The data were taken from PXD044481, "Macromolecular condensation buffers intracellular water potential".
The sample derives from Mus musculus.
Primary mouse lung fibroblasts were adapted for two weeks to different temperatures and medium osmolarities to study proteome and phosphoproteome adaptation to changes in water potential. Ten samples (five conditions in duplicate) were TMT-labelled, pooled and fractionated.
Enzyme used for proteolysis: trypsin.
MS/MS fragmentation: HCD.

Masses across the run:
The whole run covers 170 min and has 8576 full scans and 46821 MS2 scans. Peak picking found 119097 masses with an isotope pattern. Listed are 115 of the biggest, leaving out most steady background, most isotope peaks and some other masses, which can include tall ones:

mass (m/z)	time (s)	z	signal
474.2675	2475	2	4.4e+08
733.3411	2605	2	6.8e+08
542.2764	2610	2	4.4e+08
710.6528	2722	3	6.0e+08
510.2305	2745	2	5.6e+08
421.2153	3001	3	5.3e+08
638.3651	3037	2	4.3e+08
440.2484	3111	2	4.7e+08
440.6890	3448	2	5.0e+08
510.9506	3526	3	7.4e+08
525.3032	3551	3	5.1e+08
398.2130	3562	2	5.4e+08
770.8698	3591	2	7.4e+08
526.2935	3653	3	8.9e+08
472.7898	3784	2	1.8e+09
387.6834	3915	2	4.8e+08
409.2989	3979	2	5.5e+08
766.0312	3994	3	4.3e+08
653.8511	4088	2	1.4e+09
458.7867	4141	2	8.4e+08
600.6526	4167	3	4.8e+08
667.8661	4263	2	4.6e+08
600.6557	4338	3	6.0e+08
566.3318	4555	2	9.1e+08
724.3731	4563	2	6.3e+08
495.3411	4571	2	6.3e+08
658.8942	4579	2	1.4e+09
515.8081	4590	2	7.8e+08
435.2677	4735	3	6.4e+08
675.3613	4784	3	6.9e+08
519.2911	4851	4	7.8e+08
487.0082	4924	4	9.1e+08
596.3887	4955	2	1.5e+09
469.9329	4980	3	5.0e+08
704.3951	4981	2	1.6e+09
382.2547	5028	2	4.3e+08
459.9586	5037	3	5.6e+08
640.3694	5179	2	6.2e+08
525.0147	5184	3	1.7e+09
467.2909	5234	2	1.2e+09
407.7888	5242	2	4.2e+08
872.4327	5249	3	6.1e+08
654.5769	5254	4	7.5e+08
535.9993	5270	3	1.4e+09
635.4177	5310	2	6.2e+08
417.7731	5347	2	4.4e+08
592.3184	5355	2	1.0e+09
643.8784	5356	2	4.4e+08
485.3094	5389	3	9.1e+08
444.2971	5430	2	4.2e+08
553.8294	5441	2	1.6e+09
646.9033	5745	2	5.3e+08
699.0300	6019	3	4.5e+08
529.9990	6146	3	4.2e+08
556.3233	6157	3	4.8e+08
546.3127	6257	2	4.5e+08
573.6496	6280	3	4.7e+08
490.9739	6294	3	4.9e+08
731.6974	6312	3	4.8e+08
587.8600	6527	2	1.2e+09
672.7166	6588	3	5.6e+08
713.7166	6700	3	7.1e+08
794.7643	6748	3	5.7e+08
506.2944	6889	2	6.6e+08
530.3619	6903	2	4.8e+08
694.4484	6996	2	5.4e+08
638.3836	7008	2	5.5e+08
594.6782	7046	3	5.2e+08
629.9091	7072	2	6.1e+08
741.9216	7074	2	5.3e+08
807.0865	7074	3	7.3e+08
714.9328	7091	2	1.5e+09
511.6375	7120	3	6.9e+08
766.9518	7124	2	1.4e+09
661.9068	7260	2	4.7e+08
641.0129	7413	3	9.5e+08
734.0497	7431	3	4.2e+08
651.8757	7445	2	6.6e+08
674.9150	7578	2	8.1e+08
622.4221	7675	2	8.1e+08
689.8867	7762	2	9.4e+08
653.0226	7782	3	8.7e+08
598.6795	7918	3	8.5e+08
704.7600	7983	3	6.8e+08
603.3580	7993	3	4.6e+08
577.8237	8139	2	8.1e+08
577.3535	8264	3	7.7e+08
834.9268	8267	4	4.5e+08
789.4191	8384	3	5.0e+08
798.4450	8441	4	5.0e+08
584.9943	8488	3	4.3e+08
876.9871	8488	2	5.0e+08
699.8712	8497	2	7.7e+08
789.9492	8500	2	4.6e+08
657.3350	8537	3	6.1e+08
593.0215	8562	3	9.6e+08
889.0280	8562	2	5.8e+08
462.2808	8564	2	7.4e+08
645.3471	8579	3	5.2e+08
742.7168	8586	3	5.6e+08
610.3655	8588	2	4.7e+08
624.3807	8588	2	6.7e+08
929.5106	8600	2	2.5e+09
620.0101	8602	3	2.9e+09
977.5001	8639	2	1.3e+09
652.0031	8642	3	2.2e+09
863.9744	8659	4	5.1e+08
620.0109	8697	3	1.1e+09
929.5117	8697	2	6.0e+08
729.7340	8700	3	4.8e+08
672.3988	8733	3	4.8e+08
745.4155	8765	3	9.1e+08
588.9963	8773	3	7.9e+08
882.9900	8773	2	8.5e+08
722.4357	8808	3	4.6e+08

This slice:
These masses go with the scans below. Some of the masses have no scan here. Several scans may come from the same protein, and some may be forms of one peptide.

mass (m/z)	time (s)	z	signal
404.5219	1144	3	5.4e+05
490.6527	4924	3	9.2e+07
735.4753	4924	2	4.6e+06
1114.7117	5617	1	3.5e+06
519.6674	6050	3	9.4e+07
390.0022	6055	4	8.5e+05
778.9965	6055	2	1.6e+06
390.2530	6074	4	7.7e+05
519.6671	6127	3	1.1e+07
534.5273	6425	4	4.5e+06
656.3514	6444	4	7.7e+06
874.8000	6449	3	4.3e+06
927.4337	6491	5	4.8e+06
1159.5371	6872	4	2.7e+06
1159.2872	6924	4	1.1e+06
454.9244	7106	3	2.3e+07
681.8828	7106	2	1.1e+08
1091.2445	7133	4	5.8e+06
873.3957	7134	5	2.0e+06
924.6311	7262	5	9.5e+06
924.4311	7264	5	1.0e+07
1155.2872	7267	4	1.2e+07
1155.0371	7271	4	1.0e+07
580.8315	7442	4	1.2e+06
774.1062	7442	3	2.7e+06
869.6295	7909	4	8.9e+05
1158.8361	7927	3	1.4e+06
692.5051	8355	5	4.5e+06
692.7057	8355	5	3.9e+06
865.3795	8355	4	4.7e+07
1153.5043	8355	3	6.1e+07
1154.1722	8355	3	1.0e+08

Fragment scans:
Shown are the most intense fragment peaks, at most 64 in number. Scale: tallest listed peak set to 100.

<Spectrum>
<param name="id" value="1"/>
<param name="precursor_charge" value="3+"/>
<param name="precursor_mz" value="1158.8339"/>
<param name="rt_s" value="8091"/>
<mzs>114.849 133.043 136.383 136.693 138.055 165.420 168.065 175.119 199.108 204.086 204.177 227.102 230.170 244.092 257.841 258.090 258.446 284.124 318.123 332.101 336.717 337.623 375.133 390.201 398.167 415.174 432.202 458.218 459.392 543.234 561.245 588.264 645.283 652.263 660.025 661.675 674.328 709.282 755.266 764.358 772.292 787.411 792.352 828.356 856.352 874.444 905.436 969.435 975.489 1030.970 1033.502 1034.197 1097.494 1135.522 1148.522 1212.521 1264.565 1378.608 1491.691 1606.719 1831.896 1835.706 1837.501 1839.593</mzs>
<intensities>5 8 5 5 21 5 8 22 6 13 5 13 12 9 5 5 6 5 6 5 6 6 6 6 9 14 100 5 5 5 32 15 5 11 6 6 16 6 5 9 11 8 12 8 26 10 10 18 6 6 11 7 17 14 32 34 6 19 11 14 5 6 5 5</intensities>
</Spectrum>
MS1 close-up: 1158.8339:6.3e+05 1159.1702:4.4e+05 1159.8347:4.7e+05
ID: (tmt)-C(cam)M(ox)DGFLQDPEGNC(cam)VDINEC(cam)TSLLEPC(cam)R
Confidence in the match: confident, 99%
Interpreted peaks:
immonium C(cam)	133.043
y1	175.119
int PE-CO	199.108
int PE	227.102
cleaved tag	230.170
int QD	244.092
int PC(cam)	258.090
int PEG	284.124
y2-NH3	318.123
int GNC(cam)	332.101
int C(cam)VD	375.133
b1	390.201
int PEGN	398.167
y3-NH3	415.174
y3	432.202
y4-H2O	543.234
y4	561.245
b3-CH4SO	588.264
b4-CH4SO	645.283
b3	652.263
y5	674.328
b4	709.282
y6	787.411
b5-CH4SO	792.352
a5	828.356
b5	856.352
y7	874.444
b6-CH4SO	905.436
b6	969.435
y8	975.489
b7-CH4SO	1033.502
b7	1097.494
y9	1135.522
b8-CH4SO	1148.522
b8	1212.521
y10	1264.565
y11	1378.608
y12	1491.691
y13	1606.719

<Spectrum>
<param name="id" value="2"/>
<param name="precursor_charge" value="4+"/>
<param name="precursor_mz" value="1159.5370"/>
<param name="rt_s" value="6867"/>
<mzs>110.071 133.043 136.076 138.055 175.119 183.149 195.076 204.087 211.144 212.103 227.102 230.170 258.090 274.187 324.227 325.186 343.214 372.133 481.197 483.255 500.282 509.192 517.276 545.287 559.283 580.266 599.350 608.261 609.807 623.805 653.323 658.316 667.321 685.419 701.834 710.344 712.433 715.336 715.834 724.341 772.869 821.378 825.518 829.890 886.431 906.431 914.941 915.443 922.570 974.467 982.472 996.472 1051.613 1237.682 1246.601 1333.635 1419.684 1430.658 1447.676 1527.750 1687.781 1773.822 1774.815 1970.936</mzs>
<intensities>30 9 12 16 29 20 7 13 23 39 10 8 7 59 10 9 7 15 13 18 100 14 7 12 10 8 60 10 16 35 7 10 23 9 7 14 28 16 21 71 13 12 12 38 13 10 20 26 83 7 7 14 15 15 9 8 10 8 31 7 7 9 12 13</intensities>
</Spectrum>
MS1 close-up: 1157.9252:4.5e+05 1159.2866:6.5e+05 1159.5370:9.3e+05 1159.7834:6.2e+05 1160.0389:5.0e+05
ID: (tmt)-VRAEGQSC(cam)ESNPNLGYPC(cam)NHVM(ox)LSC(cam)C(cam)EGEEPLIVPEVR selected as M+3
Confidence in the match: likely, 70%
Runners-up: (tmt)-VRAEGQSC(cam)ESNPNLGYP(ox)C(cam)NHVMLSC(cam)C(cam)EGEEPLIVPEVR selected as M+3 (unlikely, 20%); (tmt)-VRAEGQSC(cam)ESNPNLGYPC(cam)N(deam)HVM(ox)LSC(cam)C(cam)EGEEPLIVPEVR selected as M+2 (unlikely, 5%)
Interpreted peaks (top candidate):
immonium H	110.071
immonium C(cam)	133.043
immonium Y	136.076
y1	175.119
int PL-CO	183.149
int PL	211.144
int NP	212.103
int EP	227.102
cleaved tag	230.170
int PC(cam)	258.090
y2	274.187
int PLI	324.227
int PNL	325.186
b4++	343.214
int PC(cam)N	372.133
y4-NH3	483.255
y4	500.282
int PC(cam)NH	509.192
b8++	559.283
y5	599.350
int PC(cam)NHV	608.261
b9++	623.805
b10-H2O++	658.316
b10++	667.321
b4	685.419
y6	712.433
b11-H2O++	715.336
b11-NH3++	715.834
b11++	724.341
b12++	772.869
b13-NH3++	821.378
y7	825.518
b13++	829.890
b14++	886.431
b15-NH3++	906.431
b15++	914.941
b15++ M+1	915.443
y8	922.570
b16++	996.472
y9	1051.613
y11	1237.682
b9	1246.601
b10	1333.635
a11	1419.684
b11-NH3	1430.658
b11	1447.676
y15	1773.822
y15 M+1	1774.815

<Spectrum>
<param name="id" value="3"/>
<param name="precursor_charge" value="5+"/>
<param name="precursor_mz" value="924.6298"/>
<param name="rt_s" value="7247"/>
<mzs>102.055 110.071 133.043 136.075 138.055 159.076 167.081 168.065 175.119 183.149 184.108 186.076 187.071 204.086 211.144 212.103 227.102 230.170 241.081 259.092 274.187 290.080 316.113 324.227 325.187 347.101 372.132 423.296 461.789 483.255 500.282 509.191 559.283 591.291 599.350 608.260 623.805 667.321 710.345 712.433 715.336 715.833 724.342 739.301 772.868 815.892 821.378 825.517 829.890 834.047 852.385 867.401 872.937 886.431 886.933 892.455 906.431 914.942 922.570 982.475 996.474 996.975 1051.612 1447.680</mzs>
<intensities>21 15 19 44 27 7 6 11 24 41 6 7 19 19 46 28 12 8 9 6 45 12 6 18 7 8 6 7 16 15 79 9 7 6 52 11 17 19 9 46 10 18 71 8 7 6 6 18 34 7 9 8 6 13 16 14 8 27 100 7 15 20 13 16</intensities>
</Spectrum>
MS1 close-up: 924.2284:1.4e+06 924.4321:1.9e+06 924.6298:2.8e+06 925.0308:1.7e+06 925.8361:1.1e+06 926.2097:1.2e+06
ID: (tmt)-VRAEGQSC(cam)ESNPNLGYPC(cam)N(deam)HVMLSC(cam)C(cam)EGEEPLIVPEVR selected as M+2
Confidence in the match: possible, 60%
Runners-up: (tmt)-VRAEGQSC(cam)ESNPNLGYPC(cam)NHVMLSC(cam)C(cam)EGEEPLIVPEVR selected as M+3 (unlikely, 30%)
Deamidation and a 13C precursor both add about 1 Da.
Interpreted peaks (top candidate):
immonium E	102.055
immonium H	110.071
immonium C(cam)	133.043
immonium Y	136.075
int EG-CO	159.076
y1	175.119
int PL-CO	183.149
int NP-CO	184.108
int EG	187.071
int PL	211.144
int NP	212.103
int EP	227.102
cleaved tag	230.170
int EE-H2O	241.081
int EE	259.092
y2	274.187
int C(cam)E	290.080
int EGE	316.113
int PLI	324.227
int PNL	325.187
int C(cam)EG	347.101
int PLIV	423.296
y8++	461.789
y4-NH3	483.255
y4	500.282
b8++	559.283
y5	599.350
b9++	623.805
b10++	667.321
y6	712.433
b11-H2O++	715.336
b11-NH3++	715.833
b11++	724.342
b12++	772.868
b13-NH3++	821.378
y7	825.517
b13++	829.890
b21+++	867.401
b14++	886.431
b14++ M+1	886.933
b15-NH3++	906.431
b15++	914.942
y8	922.570
b16++	996.474
b16++ M+1	996.975
y9	1051.612
b11	1447.680

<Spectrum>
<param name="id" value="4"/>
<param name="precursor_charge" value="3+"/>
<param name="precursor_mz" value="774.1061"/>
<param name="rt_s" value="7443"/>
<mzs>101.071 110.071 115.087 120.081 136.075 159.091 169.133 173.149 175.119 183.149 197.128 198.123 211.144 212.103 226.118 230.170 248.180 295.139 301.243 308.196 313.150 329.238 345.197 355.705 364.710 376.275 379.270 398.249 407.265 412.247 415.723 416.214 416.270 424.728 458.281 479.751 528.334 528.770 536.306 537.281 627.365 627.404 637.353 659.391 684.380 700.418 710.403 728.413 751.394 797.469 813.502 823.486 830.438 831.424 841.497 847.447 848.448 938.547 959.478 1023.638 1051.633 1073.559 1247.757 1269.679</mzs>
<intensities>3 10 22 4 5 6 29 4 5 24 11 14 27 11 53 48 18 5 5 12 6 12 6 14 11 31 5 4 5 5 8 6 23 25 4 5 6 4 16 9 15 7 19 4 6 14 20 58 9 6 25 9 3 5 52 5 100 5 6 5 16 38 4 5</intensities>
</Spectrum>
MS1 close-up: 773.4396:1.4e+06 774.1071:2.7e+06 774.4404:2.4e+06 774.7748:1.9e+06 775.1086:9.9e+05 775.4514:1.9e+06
ID: (tmt)-VSPNTIPLPVPQPNTC(cam)K(tmt)
Confidence in the match: confident, 99%
Interpreted peaks:
immonium Q	101.071
int PV-CO	169.133
int IP-CO	183.149
int PV	197.128
int PQ-CO	198.123
int IP	211.144
int PN	212.103
int PQ	226.118
cleaved tag	230.170
int PNT-H2O	295.139
a1	301.243
int PLP	308.196
int PNT	313.150
b1	329.238
y1	376.275
int PLPV	407.265
y5-H2O++	415.723
y5-NH3++	416.214
b2	416.270
y5++	424.728
y6-H2O++	479.751
y7-NH3++	528.770
y2	536.306
y7++	537.281
b4	627.365
y3	637.353
a5	700.418
b5-H2O	710.403
b5	728.413
y4	751.394
a6	813.502
b6-H2O	823.486
y5-H2O	830.438
y5-NH3	831.424
b6	841.497
y5	848.448
b7	938.547
y6-NH3	959.478
a8	1023.638
b8	1051.633
y7	1073.559
b10	1247.757
y9	1269.679

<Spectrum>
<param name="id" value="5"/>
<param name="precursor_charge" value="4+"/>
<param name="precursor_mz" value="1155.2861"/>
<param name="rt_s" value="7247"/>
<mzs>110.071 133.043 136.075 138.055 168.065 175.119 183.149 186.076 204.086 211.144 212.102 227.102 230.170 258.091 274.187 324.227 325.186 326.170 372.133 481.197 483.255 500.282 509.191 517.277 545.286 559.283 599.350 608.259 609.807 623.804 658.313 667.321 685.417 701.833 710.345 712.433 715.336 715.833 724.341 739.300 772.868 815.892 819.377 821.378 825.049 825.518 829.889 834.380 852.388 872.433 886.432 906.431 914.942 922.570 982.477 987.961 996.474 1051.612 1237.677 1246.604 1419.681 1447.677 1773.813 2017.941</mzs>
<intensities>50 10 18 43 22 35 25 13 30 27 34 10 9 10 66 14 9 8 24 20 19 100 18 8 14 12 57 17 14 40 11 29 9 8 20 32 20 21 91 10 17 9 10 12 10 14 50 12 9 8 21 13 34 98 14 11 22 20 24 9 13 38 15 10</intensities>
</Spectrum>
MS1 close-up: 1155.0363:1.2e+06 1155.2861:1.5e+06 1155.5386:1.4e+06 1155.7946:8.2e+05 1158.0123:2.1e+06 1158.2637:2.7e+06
ID: (tmt)-VRAEGQSC(cam)ESNPNLGYPC(cam)NHVMLSC(cam)C(cam)EGEEPLIVPEVR selected as M+2
Confidence in the match: likely, 70%
Runners-up: (tmt)-VRAEGQSC(cam)ESNPNLGYPC(cam)N(deam)HVMLSC(cam)C(cam)EGEEPLIVPEVR selected as M+1 (unlikely, 25%)
Deamidation and a 13C precursor both add about 1 Da.
Interpreted peaks (top candidate):
immonium H	110.071
immonium C(cam)	133.043
immonium Y	136.075
y1	175.119
int PL-CO	183.149
int PL	211.144
int NP	212.102
int EP	227.102
cleaved tag	230.170
int PC(cam)	258.091
y2	274.187
int PLI	324.227
int PNL	325.186
int VPE	326.170
int PC(cam)N	372.133
y4-NH3	483.255
y4	500.282
int PC(cam)NH	509.191
b8++	559.283
y5	599.350
int PC(cam)NHV	608.259
b9++	623.804
b10-H2O++	658.313
b10++	667.321
b4	685.417
y6	712.433
b11-H2O++	715.336
b11-NH3++	715.833
b11++	724.341
int PC(cam)NHVM	739.300
b12++	772.868
b13-NH3++	821.378
y7	825.518
b13++	829.889
b14++	886.432
b15-NH3++	906.431
b15++	914.942
y8	922.570
b16-NH3++	987.961
b16++	996.474
y9	1051.612
y11	1237.677
b9	1246.604
a11	1419.681
b11	1447.677
y15	1773.813
y17	2017.941

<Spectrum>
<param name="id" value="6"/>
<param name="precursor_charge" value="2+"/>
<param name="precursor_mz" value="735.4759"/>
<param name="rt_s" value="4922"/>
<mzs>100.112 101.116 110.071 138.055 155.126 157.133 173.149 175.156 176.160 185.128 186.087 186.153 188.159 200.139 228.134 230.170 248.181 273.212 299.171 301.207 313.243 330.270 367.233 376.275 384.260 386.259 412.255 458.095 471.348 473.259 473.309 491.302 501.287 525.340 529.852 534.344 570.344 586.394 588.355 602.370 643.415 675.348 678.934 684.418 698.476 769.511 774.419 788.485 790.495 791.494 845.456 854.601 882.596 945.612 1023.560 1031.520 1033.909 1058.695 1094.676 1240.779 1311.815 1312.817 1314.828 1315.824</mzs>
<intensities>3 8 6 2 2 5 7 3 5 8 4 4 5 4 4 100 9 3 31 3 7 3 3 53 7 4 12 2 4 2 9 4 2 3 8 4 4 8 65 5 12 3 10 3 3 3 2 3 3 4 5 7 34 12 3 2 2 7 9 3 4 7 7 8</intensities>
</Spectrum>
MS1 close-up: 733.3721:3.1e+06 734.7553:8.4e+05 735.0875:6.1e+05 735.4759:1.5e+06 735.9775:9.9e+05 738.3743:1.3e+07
ID: IANLLK(tmt)PDK(tmt)
Confidence in the match: confident, 99%
Interpreted peaks:
a2	157.133
b2	185.128
int AN	186.087
int NL-CO	200.139
int NL	228.134
cleaved tag	230.170
b3	299.171
y1	376.275
a4	384.260
b4	412.255
int LK(tmt)	471.348
y4++	473.309
y2	491.302
b5	525.340
y5++	529.852
y3-H2O	570.344
y6++	586.394
y3	588.355
y7++	643.415
y8++	678.934
int NLLK(tmt)	698.476
a6	854.601
b6	882.596
y4	945.612
y5	1058.695
b8	1094.676

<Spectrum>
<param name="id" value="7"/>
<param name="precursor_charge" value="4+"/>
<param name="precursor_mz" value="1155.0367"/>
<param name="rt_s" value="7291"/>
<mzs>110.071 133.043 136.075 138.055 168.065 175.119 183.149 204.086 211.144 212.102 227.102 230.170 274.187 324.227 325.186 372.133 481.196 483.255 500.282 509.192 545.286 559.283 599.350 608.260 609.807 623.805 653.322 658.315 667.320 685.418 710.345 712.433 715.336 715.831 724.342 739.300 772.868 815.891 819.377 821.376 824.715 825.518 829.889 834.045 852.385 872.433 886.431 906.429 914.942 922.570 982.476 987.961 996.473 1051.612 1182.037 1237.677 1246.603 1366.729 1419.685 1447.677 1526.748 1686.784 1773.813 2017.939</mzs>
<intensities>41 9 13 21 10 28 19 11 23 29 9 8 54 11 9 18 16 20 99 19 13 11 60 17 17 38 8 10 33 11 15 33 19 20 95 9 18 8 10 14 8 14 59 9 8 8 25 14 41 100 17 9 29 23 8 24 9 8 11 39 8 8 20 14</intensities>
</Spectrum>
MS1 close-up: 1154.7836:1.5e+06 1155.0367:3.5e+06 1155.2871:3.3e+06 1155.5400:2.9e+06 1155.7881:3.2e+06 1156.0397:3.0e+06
ID: (tmt)-VRAEGQSC(cam)ESNPNLGYPC(cam)NHVMLSC(cam)C(cam)EGEEPLIVPEVR selected as M+1
Confidence in the match: confident, 98%
Interpreted peaks:
immonium H	110.071
immonium C(cam)	133.043
immonium Y	136.075
y1	175.119
int PL-CO	183.149
int PL	211.144
int NP	212.102
int EP	227.102
cleaved tag	230.170
y2	274.187
int PLI	324.227
int PNL	325.186
int PC(cam)N	372.133
y4-NH3	483.255
y4	500.282
int PC(cam)NH	509.192
b8++	559.283
y5	599.350
int PC(cam)NHV	608.260
b9++	623.805
b10-H2O++	658.315
b10++	667.320
b4	685.418
y6	712.433
b11-H2O++	715.336
b11-NH3++	715.831
b11++	724.342
int PC(cam)NHVM	739.300
b12++	772.868
b13-NH3++	821.376
y7	825.518
b13++	829.889
b20+++	834.045
b14++	886.431
b15-NH3++	906.429
b15++	914.942
y8	922.570
b16-NH3++	987.961
b16++	996.473
y9	1051.612
b19++	1182.037
y11	1237.677
b9	1246.603
y12	1366.729
a11	1419.685
b11	1447.677
y13	1526.748
y14	1686.784
y15	1773.813
y17	2017.939

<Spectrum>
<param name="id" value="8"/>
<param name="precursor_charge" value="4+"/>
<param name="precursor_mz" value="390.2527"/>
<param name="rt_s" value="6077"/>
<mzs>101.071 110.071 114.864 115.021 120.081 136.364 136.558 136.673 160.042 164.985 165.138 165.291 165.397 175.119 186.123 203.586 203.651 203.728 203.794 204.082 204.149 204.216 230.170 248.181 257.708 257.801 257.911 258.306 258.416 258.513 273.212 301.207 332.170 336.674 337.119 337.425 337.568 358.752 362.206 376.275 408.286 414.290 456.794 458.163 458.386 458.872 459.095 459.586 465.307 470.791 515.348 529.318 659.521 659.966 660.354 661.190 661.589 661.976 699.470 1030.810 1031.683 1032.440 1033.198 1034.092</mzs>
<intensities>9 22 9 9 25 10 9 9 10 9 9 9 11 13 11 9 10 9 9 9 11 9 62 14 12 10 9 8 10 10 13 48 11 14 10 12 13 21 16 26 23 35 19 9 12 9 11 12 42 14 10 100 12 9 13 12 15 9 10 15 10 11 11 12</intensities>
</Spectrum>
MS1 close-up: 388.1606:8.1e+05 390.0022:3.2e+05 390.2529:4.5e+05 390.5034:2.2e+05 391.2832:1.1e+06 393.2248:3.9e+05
ID: (tmt)-ALDVNVALRK(tmt) selected as M+1
Confidence in the match: confident, 99%
Interpreted peaks:
cleaved tag	230.170
a1	273.212
b1	301.207
y4++	358.752
y1	376.275
y5++	408.286
b2	414.290
y6-NH3++	456.794
y6++	465.307
y2-NH3	515.348
b3	529.318
y4-NH3	699.470

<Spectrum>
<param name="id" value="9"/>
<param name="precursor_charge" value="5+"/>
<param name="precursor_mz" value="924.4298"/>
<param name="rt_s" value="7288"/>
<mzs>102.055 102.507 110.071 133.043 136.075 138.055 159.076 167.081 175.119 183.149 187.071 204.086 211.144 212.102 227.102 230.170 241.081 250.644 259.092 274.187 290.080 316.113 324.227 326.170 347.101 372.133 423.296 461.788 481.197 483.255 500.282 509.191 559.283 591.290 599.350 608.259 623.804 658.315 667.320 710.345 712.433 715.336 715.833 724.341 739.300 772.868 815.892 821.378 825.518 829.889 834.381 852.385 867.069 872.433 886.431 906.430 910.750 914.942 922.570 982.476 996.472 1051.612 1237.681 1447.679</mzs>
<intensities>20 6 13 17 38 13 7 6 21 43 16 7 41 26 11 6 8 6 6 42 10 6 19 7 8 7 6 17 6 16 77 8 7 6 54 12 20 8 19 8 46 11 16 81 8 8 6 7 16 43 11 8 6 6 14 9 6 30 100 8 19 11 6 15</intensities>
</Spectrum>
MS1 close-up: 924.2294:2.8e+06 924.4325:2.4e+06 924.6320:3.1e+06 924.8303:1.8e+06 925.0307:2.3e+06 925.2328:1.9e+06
ID: (tmt)-VRAEGQSC(cam)ESNPNLGYPC(cam)NHVMLSC(cam)C(cam)EGEEPLIVPEVR selected as M+2
Confidence in the match: possible, 55%
Runners-up: (tmt)-VRAEGQSC(cam)ESNPNLGYPC(cam)N(deam)HVMLSC(cam)C(cam)EGEEPLIVPEVR selected as M+1 (possible, 45%)
Deamidation and a 13C precursor both add about 1 Da.
Interpreted peaks (top candidate):
immonium E	102.055
immonium H	110.071
immonium C(cam)	133.043
immonium Y	136.075
int EG-CO	159.076
y1	175.119
int PL-CO	183.149
int EG	187.071
int PL	211.144
int NP	212.102
int EP	227.102
cleaved tag	230.170
int EE-H2O	241.081
y4++	250.644
int EE	259.092
y2	274.187
int C(cam)E	290.080
int EGE	316.113
int PLI	324.227
int VPE	326.170
int C(cam)EG	347.101
int PC(cam)N	372.133
int PLIV	423.296
y8++	461.788
y4-NH3	483.255
y4	500.282
int PC(cam)NH	509.191
b8++	559.283
y5	599.350
int PC(cam)NHV	608.259
b9++	623.804
b10-H2O++	658.315
b10++	667.320
y6	712.433
b11-H2O++	715.336
b11-NH3++	715.833
b11++	724.341
int PC(cam)NHVM	739.300
b12++	772.868
b13-NH3++	821.378
y7	825.518
b13++	829.889
b21+++	867.069
b14++	886.431
b15-NH3++	906.430
b22+++	910.750
b15++	914.942
y8	922.570
b16++	996.472
y9	1051.612
y11	1237.681
b11	1447.679

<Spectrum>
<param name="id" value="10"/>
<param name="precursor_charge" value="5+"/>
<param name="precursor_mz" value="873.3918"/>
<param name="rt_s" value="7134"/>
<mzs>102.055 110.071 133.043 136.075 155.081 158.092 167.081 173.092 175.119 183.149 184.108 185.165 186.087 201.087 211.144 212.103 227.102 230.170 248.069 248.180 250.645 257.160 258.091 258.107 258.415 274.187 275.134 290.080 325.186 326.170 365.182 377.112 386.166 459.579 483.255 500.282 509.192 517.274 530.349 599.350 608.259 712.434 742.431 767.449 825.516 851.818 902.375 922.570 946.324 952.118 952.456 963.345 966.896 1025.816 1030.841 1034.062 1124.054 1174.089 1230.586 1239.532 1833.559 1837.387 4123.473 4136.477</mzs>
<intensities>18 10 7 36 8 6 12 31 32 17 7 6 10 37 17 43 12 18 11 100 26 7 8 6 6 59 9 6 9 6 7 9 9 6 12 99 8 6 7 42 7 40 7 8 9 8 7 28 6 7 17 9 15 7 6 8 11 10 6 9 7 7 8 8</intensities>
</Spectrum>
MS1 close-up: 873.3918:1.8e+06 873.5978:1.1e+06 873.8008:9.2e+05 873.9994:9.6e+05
ID: (tmt)-AEGQSC(cam)ESN(deam)PNLGYPC(cam)NHVMLSC(cam)C(cam)EGEEPLIVPEVR selected as M+1
Confidence in the match: unlikely, 20%
Runners-up: (tmt)-AEGQSC(cam)ESNPNLGYPC(cam)N(deam)HVMLSC(cam)C(cam)EGEEPLIVPEVR selected as M+1 (unlikely, 15%); (tmt)-AEGQSC(cam)ESNPN(deam)LGYPC(cam)NHVMLSC(cam)C(cam)EGEEPLIVPEVR selected as M+1 (unlikely, 15%); none of these (possible, 50%)
Interpreted peaks (top candidate):
immonium E	102.055
immonium H	110.071
immonium C(cam)	133.043
immonium Y	136.075
y1-NH3	158.092
y1	175.119
cleaved tag	230.170
y4++	250.645
y2-NH3	257.160
y2	274.187
int PNL	325.186
int VPE	326.170
int SC(cam)E	377.112
y4-NH3	483.255
y4	500.282
int PC(cam)NH	509.192
y5	599.350
int PC(cam)NHV	608.259
y6	712.434
y7	825.516
y8	922.570

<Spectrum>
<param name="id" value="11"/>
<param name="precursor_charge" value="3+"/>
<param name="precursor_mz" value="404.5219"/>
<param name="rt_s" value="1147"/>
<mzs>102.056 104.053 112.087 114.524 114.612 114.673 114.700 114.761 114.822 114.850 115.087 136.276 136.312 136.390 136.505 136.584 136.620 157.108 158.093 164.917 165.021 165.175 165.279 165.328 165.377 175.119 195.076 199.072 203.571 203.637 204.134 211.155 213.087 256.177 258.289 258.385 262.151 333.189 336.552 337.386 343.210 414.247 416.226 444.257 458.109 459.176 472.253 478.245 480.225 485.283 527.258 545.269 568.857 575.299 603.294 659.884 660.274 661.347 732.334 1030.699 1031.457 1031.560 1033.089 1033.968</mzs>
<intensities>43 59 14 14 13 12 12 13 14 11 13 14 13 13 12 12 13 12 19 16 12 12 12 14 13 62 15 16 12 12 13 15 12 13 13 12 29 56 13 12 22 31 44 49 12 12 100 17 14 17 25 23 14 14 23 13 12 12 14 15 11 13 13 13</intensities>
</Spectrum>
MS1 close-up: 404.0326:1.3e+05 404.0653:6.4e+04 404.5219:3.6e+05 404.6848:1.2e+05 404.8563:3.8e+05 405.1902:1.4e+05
ID: RVSEMEM(ox)ASR
Confidence in the match: confident, 99%
Interpreted peaks:
immonium E	102.056
immonium M	104.053
immonium R-NH3	112.087
y1-H2O	157.108
y1-NH3	158.093
y1	175.119
b2	256.177
y2	262.151
y3	333.189
b3	343.210
y4-CH4SO	416.226
a4	444.257
b4	472.253
y4	480.225
y5-CH4SO	545.269
a5	575.299
b5	603.294
b6	732.334

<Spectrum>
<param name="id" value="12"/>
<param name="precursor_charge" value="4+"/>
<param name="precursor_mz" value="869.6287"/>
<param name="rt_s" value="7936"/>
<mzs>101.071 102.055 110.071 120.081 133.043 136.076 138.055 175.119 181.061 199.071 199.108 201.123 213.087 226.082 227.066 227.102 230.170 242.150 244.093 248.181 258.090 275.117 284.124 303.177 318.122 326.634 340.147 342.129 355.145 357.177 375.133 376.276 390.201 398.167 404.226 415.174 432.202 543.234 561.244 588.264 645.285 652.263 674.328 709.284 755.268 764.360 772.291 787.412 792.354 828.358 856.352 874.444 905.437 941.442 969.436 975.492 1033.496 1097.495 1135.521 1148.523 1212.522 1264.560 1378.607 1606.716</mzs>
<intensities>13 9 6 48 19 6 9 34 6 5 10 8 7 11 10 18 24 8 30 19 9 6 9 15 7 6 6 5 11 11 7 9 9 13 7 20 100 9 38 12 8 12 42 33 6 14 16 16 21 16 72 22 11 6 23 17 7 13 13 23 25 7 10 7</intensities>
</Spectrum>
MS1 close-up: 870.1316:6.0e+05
ID: (tmt)-C(cam)M(ox)DGFLQDPEGNC(cam)VDINEC(cam)TSLLEPC(cam)R selected as M+1
Confidence in the match: probable, 95%
Interpreted peaks:
immonium Q	101.071
immonium E	102.055
immonium F	120.081
immonium C(cam)	133.043
y1	175.119
int PE-CO	199.108
int SL	201.123
int DP	213.087
int PE	227.102
cleaved tag	230.170
int LQ	242.150
int QD	244.093
int PC(cam)	258.090
int PEG	284.124
y2-NH3	318.122
int DPE	342.129
int LQD	357.177
int C(cam)VD	375.133
b1	390.201
int PEGN	398.167
y3-NH3	415.174
y3	432.202
y4-H2O	543.234
y4	561.244
b3-CH4SO	588.264
b4-CH4SO	645.285
b3	652.263
y5	674.328
b4	709.284
y6	787.412
b5-CH4SO	792.354
a5	828.358
b5	856.352
y7	874.444
b6-CH4SO	905.437
a6	941.442
b6	969.436
y8	975.492
b7-CH4SO	1033.496
b7	1097.495
y9	1135.521
b8-CH4SO	1148.523
b8	1212.522
y10	1264.560
y11	1378.607
y13	1606.716

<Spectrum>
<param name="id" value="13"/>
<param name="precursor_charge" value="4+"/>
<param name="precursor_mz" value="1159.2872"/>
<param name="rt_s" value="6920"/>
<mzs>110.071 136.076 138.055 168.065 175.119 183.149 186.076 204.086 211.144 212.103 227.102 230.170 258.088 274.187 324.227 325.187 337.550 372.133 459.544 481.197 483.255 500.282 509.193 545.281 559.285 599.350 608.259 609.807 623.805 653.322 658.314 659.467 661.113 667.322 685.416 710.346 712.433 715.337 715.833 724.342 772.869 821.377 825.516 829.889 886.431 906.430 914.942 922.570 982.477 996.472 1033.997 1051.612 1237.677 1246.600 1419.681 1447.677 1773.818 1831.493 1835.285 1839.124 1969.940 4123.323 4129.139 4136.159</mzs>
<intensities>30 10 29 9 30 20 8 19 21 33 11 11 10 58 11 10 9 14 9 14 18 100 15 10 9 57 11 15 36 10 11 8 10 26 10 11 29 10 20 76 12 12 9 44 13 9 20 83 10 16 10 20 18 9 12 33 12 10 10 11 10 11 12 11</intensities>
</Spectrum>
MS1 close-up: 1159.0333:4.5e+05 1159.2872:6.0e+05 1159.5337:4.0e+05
ID: (tmt)-VRAEGQSC(cam)ESNPNLGYPC(cam)NHVM(ox)LSC(cam)C(cam)EGEEPLIVPEVR selected as M+2
Confidence in the match: likely, 75%
Runners-up: (tmt)-VRAEGQSC(cam)ESNPNLGYP(ox)C(cam)NHVMLSC(cam)C(cam)EGEEPLIVPEVR selected as M+2 (unlikely, 20%)
The doubt is over which residue is modified.
Interpreted peaks (top candidate):
immonium H	110.071
immonium Y	136.076
y1	175.119
int PL-CO	183.149
int PL	211.144
int NP	212.103
int EP	227.102
cleaved tag	230.170
int PC(cam)	258.088
y2	274.187
int PLI	324.227
int PNL	325.187
int PC(cam)N	372.133
y4-NH3	483.255
y4	500.282
int PC(cam)NH	509.193
b8++	559.285
y5	599.350
int PC(cam)NHV	608.259
b9++	623.805
b10-H2O++	658.314
b10++	667.322
b4	685.416
y6	712.433
b11-H2O++	715.337
b11-NH3++	715.833
b11++	724.342
b12++	772.869
b13-NH3++	821.377
y7	825.516
b13++	829.889
b14++	886.431
b15-NH3++	906.430
b15++	914.942
y8	922.570
b16++	996.472
y9	1051.612
y11	1237.677
b9	1246.600
a11	1419.681
b11	1447.677
y15	1773.818
y17-CH4SO	1969.940

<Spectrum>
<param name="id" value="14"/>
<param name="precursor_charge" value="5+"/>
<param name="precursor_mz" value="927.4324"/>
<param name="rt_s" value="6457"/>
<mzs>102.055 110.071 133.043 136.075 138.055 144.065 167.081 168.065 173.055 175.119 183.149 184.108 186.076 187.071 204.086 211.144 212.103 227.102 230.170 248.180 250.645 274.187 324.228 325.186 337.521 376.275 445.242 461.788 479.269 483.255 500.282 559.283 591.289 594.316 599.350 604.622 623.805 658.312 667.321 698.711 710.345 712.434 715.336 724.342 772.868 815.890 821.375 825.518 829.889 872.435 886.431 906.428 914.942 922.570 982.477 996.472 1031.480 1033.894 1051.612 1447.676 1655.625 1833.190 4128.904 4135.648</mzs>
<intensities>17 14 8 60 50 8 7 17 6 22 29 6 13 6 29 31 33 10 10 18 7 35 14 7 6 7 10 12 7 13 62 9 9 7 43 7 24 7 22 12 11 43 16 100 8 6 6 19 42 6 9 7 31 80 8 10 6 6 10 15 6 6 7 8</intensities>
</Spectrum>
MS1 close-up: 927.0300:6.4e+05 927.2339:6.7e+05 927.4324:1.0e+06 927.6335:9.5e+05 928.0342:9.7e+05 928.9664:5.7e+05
ID: (tmt)-VRAEGQSC(cam)ESNPNLGYPC(cam)NHVM(ox)LSC(cam)C(cam)EGEEPLIVPEVR selected as M+1
Confidence in the match: likely, 70%
Runners-up: (tmt)-VRAEGQSC(cam)ESNPNLGYP(ox)C(cam)NHVMLSC(cam)C(cam)EGEEPLIVPEVR selected as M+1 (unlikely, 15%); none of these (unlikely, 15%)
The doubt is over which residue is modified.
Interpreted peaks (top candidate):
immonium E	102.055
immonium H	110.071
immonium C(cam)	133.043
immonium Y	136.075
y1	175.119
int PL-CO	183.149
int NP-CO	184.108
int EG	187.071
int PL	211.144
int NP	212.103
int EP	227.102
cleaved tag	230.170
y4++	250.645
y2	274.187
int PLI	324.228
int PNL	325.186
y8++	461.788
b7++	479.269
y4-NH3	483.255
y4	500.282
b8++	559.283
y5	599.350
b9++	623.805
b10-H2O++	658.312
b10++	667.321
y6	712.434
b11-H2O++	715.336
b11++	724.342
b12++	772.868
b13-NH3++	821.375
y7	825.518
b13++	829.889
b14++	886.431
b15-NH3++	906.428
b15++	914.942
y8	922.570
b16++	996.472
y9	1051.612
b11	1447.676

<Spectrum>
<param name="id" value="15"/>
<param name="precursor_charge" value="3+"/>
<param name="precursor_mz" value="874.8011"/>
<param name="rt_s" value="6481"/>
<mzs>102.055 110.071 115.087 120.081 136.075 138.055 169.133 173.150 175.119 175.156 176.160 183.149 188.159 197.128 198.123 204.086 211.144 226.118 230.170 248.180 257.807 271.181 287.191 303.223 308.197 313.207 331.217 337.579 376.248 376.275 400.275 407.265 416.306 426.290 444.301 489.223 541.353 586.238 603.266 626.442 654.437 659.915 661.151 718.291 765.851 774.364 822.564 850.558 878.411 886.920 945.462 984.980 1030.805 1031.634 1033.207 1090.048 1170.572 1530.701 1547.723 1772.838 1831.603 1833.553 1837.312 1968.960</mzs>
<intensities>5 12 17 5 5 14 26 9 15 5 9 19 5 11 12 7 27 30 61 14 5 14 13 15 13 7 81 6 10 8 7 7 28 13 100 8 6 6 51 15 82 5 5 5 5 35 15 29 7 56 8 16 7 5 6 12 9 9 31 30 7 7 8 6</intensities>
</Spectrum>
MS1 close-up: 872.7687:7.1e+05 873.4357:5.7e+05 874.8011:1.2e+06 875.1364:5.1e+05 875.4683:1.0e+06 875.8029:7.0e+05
ID: (tmt)-TIPLPVPQPNTC(cam)K(tmt)DNGPC(cam)R
Confidence in the match: confident, 99%
Interpreted peaks:
int PV-CO	169.133
y1	175.119
int IP-CO	183.149
int PV	197.128
int PQ-CO	198.123
int IP	211.144
int PQ	226.118
cleaved tag	230.170
a1	303.223
int PLP	308.197
b1	331.217
int PLPV	407.265
a2	416.306
b2-H2O	426.290
b2	444.301
y4	489.223
b3	541.353
y5-NH3	586.238
y5	603.266
a4	626.442
b4	654.437
y6	718.291
y11-NH3++	765.851
y11++	774.364
a6	822.564
b6	850.558
y13-NH3++	878.411
y13++	886.920
int PNTC(cam)K(tmt)D	945.462
y15++	984.980
y17++	1090.048
y11-NH3	1530.701
y11	1547.723
y13	1772.838
y15	1968.960

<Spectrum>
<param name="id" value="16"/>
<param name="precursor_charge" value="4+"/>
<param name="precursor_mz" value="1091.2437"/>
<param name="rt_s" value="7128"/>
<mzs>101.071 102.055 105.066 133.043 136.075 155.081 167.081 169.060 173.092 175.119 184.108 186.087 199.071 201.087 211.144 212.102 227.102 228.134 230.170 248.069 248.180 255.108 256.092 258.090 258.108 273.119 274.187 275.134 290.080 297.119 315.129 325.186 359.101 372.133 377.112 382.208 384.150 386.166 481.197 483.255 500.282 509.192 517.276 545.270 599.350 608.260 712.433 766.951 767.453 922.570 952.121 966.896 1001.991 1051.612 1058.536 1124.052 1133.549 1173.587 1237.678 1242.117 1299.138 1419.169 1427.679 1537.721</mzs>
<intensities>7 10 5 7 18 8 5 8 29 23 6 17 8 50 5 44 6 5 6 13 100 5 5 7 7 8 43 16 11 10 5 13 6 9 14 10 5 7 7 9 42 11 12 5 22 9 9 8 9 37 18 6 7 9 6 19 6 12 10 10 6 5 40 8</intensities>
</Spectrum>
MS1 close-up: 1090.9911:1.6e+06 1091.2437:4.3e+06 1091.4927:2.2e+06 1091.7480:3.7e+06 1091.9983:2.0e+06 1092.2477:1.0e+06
ID: (tmt)-AEGQSC(cam)ESNPNLGYPC(cam)NHVMLSC(cam)C(cam)EGEEPLIVPEVR selected as M+1
Confidence in the match: possible, 40%
Runners-up: (tmt)-AEGQSC(cam)ESN(deam)PNLGYPC(cam)NHVMLSC(cam)C(cam)EGEEPLIVPEVR (unlikely, 5%); (tmt)-AEGQSC(cam)ESNPNLGYPC(cam)N(deam)HVMLSC(cam)C(cam)EGEEPLIVPEVR (unlikely, 5%); (tmt)-AEGQSC(cam)ESNPN(deam)LGYPC(cam)NHVMLSC(cam)C(cam)EGEEPLIVPEVR (unlikely, 5%); none of these (possible, 45%)
Deamidation and a 13C precursor both add about 1 Da.
Interpreted peaks (top candidate):
immonium Q	101.071
immonium E	102.055
immonium C(cam)	133.043
immonium Y	136.075
y1	175.119
cleaved tag	230.170
int GQS-H2O	255.108
int GQS	273.119
y2	274.187
int EGQ-H2O	297.119
int EGQ	315.129
int PNL	325.186
int SC(cam)E-H2O	359.101
int PC(cam)N	372.133
int SC(cam)E	377.112
int PNLG	382.208
y4-NH3	483.255
y4	500.282
int PC(cam)NH	509.192
int PNLGY	545.270
y5	599.350
int PC(cam)NHV	608.260
y6	712.433
y8	922.570
y9	1051.612
y11	1237.678

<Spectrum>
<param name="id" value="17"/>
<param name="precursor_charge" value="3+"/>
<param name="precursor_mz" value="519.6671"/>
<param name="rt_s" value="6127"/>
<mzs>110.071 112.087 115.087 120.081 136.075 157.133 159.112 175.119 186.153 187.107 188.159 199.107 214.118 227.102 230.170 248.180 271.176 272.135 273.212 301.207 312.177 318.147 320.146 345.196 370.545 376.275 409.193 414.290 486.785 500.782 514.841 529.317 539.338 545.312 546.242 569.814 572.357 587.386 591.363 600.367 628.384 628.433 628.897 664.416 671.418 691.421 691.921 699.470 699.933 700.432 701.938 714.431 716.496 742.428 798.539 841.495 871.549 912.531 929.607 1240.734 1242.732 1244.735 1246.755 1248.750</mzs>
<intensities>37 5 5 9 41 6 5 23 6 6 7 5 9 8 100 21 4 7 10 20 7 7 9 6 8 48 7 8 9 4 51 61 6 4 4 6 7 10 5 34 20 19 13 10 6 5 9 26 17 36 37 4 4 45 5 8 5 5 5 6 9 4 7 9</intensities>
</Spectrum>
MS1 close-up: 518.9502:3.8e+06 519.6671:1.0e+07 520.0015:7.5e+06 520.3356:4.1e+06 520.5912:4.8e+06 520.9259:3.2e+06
ID: (tmt)-ALDVNVALRK(tmt)
Confidence in the match: confident, 99%
Interpreted peaks:
immonium R-NH3	112.087
cleaved tag	230.170
a1	273.212
b1	301.207
y1	376.275
b2	414.290
y7++	514.841
b3	529.317
y8++	572.357
b9++	591.363
b4	628.384
y3-NH3	628.433
y9++	628.897
y4-NH3	699.470
a5	714.431
y4	716.496
b5	742.428
y5-NH3	798.539
b6	841.495
b7	912.531
y6	929.607

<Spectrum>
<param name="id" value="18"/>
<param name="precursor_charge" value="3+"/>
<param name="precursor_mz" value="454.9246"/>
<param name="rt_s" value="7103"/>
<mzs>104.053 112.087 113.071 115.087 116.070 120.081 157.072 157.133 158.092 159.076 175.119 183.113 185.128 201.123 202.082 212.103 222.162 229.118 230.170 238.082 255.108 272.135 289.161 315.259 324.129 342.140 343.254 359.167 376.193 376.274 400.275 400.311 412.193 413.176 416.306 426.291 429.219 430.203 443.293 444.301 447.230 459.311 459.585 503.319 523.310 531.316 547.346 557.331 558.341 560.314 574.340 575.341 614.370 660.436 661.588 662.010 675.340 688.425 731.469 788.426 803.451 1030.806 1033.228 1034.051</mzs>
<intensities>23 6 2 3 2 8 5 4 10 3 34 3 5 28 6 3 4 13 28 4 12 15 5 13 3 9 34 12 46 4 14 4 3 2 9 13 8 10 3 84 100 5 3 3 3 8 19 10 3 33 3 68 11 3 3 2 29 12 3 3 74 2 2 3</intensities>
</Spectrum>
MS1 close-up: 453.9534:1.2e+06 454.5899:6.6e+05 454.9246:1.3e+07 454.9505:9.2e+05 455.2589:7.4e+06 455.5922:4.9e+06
ID: (tmt)-LTMLDIASNR
Confidence in the match: confident, 99%
Interpreted peaks:
immonium M	104.053
immonium R-NH3	112.087
int IA-CO	157.133
y1-NH3	158.092
int AS	159.076
y1	175.119
int IA	185.128
int LD-CO	201.123
int SN	202.082
int LD	229.118
cleaved tag	230.170
y2-NH3	272.135
y2	289.161
a1	315.259
b1	343.254
y3-NH3	359.167
y3	376.193
a2	416.306
b2-H2O	426.291
y4-H2O	429.219
y4-NH3	430.203
b2	444.301
y4	447.230
a3	547.346
b3-H2O	557.331
y5	560.314
b3	575.341
y6	675.340
b4	688.425
y7	788.426
b5	803.451

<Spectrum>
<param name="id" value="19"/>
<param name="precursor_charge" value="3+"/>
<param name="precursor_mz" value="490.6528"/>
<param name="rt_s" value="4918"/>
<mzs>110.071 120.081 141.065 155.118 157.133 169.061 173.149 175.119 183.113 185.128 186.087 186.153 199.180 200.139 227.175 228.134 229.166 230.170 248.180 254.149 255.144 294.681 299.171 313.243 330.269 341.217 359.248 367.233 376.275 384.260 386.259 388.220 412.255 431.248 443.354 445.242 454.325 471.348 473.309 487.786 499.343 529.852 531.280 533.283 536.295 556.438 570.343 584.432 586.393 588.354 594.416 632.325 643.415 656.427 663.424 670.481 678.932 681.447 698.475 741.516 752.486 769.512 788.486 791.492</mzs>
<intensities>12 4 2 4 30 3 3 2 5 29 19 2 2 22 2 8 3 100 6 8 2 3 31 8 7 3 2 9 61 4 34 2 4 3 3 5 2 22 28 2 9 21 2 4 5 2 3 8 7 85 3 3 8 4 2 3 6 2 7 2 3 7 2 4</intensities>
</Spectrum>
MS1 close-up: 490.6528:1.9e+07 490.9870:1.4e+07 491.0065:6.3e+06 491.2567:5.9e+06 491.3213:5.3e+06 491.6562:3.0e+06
Same neutral mass as scan 6, in a different charge state and at about the same time. Recurring here: that scan's b4, y1, y3, y4++, y5++, y6++, y7++ and y8++.
ID: IANLLK(tmt)PDK(tmt)
Confidence in the match: confident, 99%
Interpreted peaks:
a2	157.133
b2	185.128
int AN	186.087
int LL-CO	199.180
int NL-CO	200.139
int LL	227.175
int NL	228.134
cleaved tag	230.170
y3++	294.681
b3	299.171
int NLL	341.217
y1-NH3	359.248
y1	376.275
a4	384.260
b4	412.255
int LK(tmt)-CO	443.354
int LK(tmt)	471.348
y4++	473.309
y5++	529.852
y3-H2O	570.343
int LLK(tmt)	584.432
y6++	586.393
y3	588.354
y7++	643.415
y8++	678.932
int NLLK(tmt)	698.475

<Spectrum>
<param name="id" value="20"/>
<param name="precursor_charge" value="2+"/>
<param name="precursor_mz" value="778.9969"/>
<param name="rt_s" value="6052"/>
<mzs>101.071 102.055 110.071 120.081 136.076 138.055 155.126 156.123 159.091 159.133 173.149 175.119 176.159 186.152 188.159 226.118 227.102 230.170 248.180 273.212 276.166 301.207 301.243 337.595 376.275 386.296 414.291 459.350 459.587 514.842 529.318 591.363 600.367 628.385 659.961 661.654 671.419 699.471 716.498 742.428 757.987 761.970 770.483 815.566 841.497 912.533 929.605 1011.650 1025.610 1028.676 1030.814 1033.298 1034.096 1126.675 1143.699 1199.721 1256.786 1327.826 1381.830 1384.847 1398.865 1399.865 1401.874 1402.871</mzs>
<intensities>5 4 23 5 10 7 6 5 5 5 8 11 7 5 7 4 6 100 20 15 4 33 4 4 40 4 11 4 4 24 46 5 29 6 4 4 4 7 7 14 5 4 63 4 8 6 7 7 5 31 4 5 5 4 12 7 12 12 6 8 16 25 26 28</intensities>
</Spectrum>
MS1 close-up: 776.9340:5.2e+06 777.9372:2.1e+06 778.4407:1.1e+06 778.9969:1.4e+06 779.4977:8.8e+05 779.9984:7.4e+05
The same neutral mass as scan 17, in a different charge state. The peaks in common include scan 17's b5, b6, b7, b9++, y1, y4, y6 and y7++.
ID: (tmt)-ALDVNVALRK(tmt)
Confidence in the match: confident, 99%
Interpreted peaks:
cleaved tag	230.170
a1	273.212
b1	301.207
y1	376.275
a2	386.296
b2	414.291
y7++	514.842
b3	529.318
b9++	591.363
b4	628.385
y4-NH3	699.471
y4	716.498
b5	742.428
prec-NH3++	770.483
y5	815.566
b6	841.497
b7	912.533
y6	929.605
y7-NH3	1011.650
b8	1025.610
y7	1028.676
y8-NH3	1126.675
y8	1143.699
y9	1256.786

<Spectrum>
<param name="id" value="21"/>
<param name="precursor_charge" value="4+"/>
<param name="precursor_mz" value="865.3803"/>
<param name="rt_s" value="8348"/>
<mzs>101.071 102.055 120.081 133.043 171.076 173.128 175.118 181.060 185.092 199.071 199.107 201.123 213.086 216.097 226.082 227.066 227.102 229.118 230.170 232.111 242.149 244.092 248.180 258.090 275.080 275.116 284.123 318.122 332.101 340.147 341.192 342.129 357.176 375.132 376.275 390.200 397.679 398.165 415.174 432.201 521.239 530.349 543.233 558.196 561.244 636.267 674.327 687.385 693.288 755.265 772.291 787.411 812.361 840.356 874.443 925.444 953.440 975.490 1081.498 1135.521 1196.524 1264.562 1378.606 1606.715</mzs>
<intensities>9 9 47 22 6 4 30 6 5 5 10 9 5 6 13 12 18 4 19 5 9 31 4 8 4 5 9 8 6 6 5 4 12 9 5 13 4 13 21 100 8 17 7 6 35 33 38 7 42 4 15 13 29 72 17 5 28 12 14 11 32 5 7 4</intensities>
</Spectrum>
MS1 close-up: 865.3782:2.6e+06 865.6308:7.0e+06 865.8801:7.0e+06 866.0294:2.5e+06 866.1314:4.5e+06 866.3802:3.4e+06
Compared with scan 1, the neutral mass is about 15.99 Da lighter. The peaks in common include scan 1's y5, y6, y7, y8, y9, y10, y11 and y13. Shifted by that mass: that scan's b3 to 636.267, b4 to 693.288, b5 to 840.356, b6 to 953.440, b7 to 1081.498.
ID: (tmt)-C(cam)MDGFLQDPEGNC(cam)VDINEC(cam)TSLLEPC(cam)R
Confidence in the match: confident, 99%
Interpreted peaks:
immonium Q	101.071
immonium E	102.055
immonium F	120.081
immonium C(cam)	133.043
int SL-CO	173.128
y1	175.118
int DP-CO	185.092
int PE-CO	199.107
int SL	201.123
int DP	213.086
int QD-CO	216.097
int PE	227.102
int DI	229.118
cleaved tag	230.170
int LQ	242.149
int QD	244.092
int PC(cam)	258.090
int NC(cam)	275.080
int PEG	284.123
y2-NH3	318.122
int GNC(cam)	332.101
int DPE	342.129
int LQD	357.176
int C(cam)VD	375.132
b1	390.200
int PEGN	398.165
y3-NH3	415.174
y3	432.201
b2	521.239
y4-H2O	543.233
int PEGNC(cam)	558.196
y4	561.244
b3	636.267
y5	674.327
b4	693.288
y6	787.411
a5	812.361
b5	840.356
y7	874.443
a6	925.444
b6	953.440
y8	975.490
b7	1081.498
y9	1135.521
b8	1196.524
y10	1264.562
y11	1378.606
y13	1606.715

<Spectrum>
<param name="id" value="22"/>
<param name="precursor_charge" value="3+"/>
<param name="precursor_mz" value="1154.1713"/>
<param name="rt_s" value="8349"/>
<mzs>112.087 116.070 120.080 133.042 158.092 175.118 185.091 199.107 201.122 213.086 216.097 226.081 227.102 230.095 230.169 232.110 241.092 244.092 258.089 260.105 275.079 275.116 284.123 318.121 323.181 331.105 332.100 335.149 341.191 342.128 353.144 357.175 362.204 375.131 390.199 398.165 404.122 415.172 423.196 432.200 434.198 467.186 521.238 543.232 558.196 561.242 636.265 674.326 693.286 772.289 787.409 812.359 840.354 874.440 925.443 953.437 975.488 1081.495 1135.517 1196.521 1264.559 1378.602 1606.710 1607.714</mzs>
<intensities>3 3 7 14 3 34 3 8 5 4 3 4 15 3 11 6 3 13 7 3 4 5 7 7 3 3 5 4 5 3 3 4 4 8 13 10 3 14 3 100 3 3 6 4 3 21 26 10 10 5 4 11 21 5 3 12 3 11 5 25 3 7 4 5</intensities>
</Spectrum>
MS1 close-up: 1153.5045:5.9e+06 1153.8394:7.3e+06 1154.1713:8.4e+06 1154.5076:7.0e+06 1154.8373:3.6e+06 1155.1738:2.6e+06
ID: (tmt)-C(cam)MDGFLQDPEGNC(cam)VDINEC(cam)TSLLEPC(cam)R selected as M+2
Confidence in the match: probable, 95%
Interpreted peaks:
immonium R-NH3	112.087
immonium F	120.080
immonium C(cam)	133.042
y1-NH3	158.092
y1	175.118
int DP-CO	185.091
int PE-CO	199.107
int SL	201.122
int DP	213.086
int QD-CO	216.097
int PE	227.102
int PC(cam)-CO	230.095
cleaved tag	230.169
int C(cam)V-CO	232.110
int QD	244.092
int PC(cam)	258.089
int C(cam)V	260.105
int NC(cam)	275.079
int PEG	284.123
y2-NH3	318.121
int GNC(cam)	332.100
y2	335.149
int DPE	342.128
int LQD	357.175
a1	362.204
int C(cam)VD	375.131
b1	390.199
int PEGN	398.165
int NEC(cam)	404.122
y3-NH3	415.172
y3	432.200
b2	521.238
y4-H2O	543.232
int PEGNC(cam)	558.196
y4	561.242
b3	636.265
y5	674.326
b4	693.286
y6	787.409
a5	812.359
b5	840.354
y7	874.440
a6	925.443
b6	953.437
y8	975.488
b7	1081.495
y9	1135.517
b8	1196.521
y10	1264.559
y11	1378.602
y13	1606.710
y13 M+1	1607.714

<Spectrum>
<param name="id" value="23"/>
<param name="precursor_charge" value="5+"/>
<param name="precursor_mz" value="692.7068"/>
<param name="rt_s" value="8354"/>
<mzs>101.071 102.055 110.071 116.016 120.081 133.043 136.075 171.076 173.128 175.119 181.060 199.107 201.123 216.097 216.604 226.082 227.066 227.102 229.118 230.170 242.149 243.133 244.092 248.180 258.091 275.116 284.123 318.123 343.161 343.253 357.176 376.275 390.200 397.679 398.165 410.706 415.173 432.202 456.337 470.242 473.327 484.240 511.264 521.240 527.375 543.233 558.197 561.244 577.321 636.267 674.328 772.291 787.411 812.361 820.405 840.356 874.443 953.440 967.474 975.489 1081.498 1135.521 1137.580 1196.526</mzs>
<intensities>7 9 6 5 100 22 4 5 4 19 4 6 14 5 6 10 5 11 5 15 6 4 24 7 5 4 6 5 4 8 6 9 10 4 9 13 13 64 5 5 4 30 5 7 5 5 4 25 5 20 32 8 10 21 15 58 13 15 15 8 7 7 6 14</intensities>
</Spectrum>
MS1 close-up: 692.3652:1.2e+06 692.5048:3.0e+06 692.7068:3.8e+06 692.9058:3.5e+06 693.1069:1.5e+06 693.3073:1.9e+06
ID: (tmt)-C(cam)MDGFLQDPEGNC(cam)VDINEC(cam)TSLLEPC(cam)R selected as M+1
Confidence in the match: probable, 95%
Interpreted peaks:
immonium Q	101.071
immonium E	102.055
immonium F	120.081
immonium C(cam)	133.043
int SL-CO	173.128
y1	175.119
int PE-CO	199.107
int SL	201.123
int QD-CO	216.097
y3++	216.604
int PE	227.102
int DI	229.118
cleaved tag	230.170
int LQ	242.149
int LE	243.133
int QD	244.092
int PC(cam)	258.091
int PEG	284.123
y2-NH3	318.123
int DIN	343.161
int LQD	357.176
b1	390.200
int PEGN	398.165
y3-NH3	415.173
y3	432.202
b2	521.240
y4-H2O	543.233
int PEGNC(cam)	558.197
y4	561.244
b3	636.267
y5	674.328
y6	787.411
a5	812.361
b5	840.356
y7	874.443
b6	953.440
y8	975.489
b7	1081.498
y9	1135.521
b8	1196.526

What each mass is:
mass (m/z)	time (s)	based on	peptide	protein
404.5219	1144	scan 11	RVSEMEM(ox)ASR	Fbln2
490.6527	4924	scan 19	IANLLK(tmt)PDK(tmt)	Rbp1
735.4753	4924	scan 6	IANLLK(tmt)PDK(tmt)	Rbp1
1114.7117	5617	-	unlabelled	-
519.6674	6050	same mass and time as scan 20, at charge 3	(tmt)-ALDVNVALRK(tmt)	Rbp1
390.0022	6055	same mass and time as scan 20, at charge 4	(tmt)-ALDVNVALRK(tmt)	Rbp1
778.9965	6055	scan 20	(tmt)-ALDVNVALRK(tmt)	Rbp1
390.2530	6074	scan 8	(tmt)-ALDVNVALRK(tmt) selected as M+1	Rbp1
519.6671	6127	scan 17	(tmt)-ALDVNVALRK(tmt)	Rbp1
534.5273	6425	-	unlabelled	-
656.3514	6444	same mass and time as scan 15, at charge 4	(tmt)-TIPLPVPQPNTC(cam)K(tmt)DNGPC(cam)R	Fbln2
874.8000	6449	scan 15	(tmt)-TIPLPVPQPNTC(cam)K(tmt)DNGPC(cam)R	Fbln2
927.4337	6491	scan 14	(tmt)-VRAEGQSC(cam)ESNPNLGYPC(cam)NHVM(ox)LSC(cam)C(cam)EGEEPLIVPEVR selected as M+1 (site uncertain)	Fbln2
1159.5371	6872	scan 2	(tmt)-VRAEGQSC(cam)ESNPNLGYPC(cam)NHVM(ox)LSC(cam)C(cam)EGEEPLIVPEVR selected as M+3 (modification uncertain)	Fbln2
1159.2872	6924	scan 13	(tmt)-VRAEGQSC(cam)ESNPNLGYPC(cam)NHVM(ox)LSC(cam)C(cam)EGEEPLIVPEVR selected as M+2 (site uncertain)	Fbln2
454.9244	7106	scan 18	(tmt)-LTMLDIASNR	Ppp1r7
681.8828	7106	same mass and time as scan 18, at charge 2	(tmt)-LTMLDIASNR	Ppp1r7
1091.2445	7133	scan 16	(tmt)-AEGQSC(cam)ESNPNLGYPC(cam)NHVMLSC(cam)C(cam)EGEEPLIVPEVR selected as M+1 (only a guess)	Fbln2, if the peptide is right
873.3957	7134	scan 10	(tmt)-AEGQSC(cam)ESN(deam)PNLGYPC(cam)NHVMLSC(cam)C(cam)EGEEPLIVPEVR selected as M+1 (only a guess)	Fbln2, if the peptide is right
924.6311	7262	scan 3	(tmt)-VRAEGQSC(cam)ESNPNLGYPC(cam)N(deam)HVMLSC(cam)C(cam)EGEEPLIVPEVR selected as M+2 (uncertain)	Fbln2
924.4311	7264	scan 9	(tmt)-VRAEGQSC(cam)ESNPNLGYPC(cam)NHVMLSC(cam)C(cam)EGEEPLIVPEVR selected as M+2 (uncertain)	Fbln2
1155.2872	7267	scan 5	(tmt)-VRAEGQSC(cam)ESNPNLGYPC(cam)NHVMLSC(cam)C(cam)EGEEPLIVPEVR selected as M+2 (uncertain)	Fbln2
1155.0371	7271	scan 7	(tmt)-VRAEGQSC(cam)ESNPNLGYPC(cam)NHVMLSC(cam)C(cam)EGEEPLIVPEVR selected as M+1	Fbln2
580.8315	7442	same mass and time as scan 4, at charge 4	(tmt)-VSPNTIPLPVPQPNTC(cam)K(tmt)	Fbln2
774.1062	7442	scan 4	(tmt)-VSPNTIPLPVPQPNTC(cam)K(tmt)	Fbln2
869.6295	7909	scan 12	(tmt)-C(cam)M(ox)DGFLQDPEGNC(cam)VDINEC(cam)TSLLEPC(cam)R selected as M+1	Fbln2
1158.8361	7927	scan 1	(tmt)-C(cam)M(ox)DGFLQDPEGNC(cam)VDINEC(cam)TSLLEPC(cam)R	Fbln2
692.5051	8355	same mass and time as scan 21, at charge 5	(tmt)-C(cam)MDGFLQDPEGNC(cam)VDINEC(cam)TSLLEPC(cam)R	Fbln2
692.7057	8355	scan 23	(tmt)-C(cam)MDGFLQDPEGNC(cam)VDINEC(cam)TSLLEPC(cam)R selected as M+1	Fbln2
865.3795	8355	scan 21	(tmt)-C(cam)MDGFLQDPEGNC(cam)VDINEC(cam)TSLLEPC(cam)R	Fbln2
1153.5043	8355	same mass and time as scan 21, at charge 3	(tmt)-C(cam)MDGFLQDPEGNC(cam)VDINEC(cam)TSLLEPC(cam)R	Fbln2
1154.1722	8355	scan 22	(tmt)-C(cam)MDGFLQDPEGNC(cam)VDINEC(cam)TSLLEPC(cam)R selected as M+2	Fbln2

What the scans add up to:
- Scans 1, 2, 3, 4, 5, 7, 9, 11, 12, 13, 14, 15, 21, 22 and 23: 5 peptides of Fibulin-2 (Fbln2, P37889). These scans cover residues 518-555, 566-575, 658-680 and 833-859 of its 1221 residues. Scans 10 and 16 may belong here too.
- Scans 6, 8, 17, 19 and 20: 2 peptides of Retinol-binding protein 1 (Rbp1, Q00915). These scans cover residues 23-41 of its 135 residues.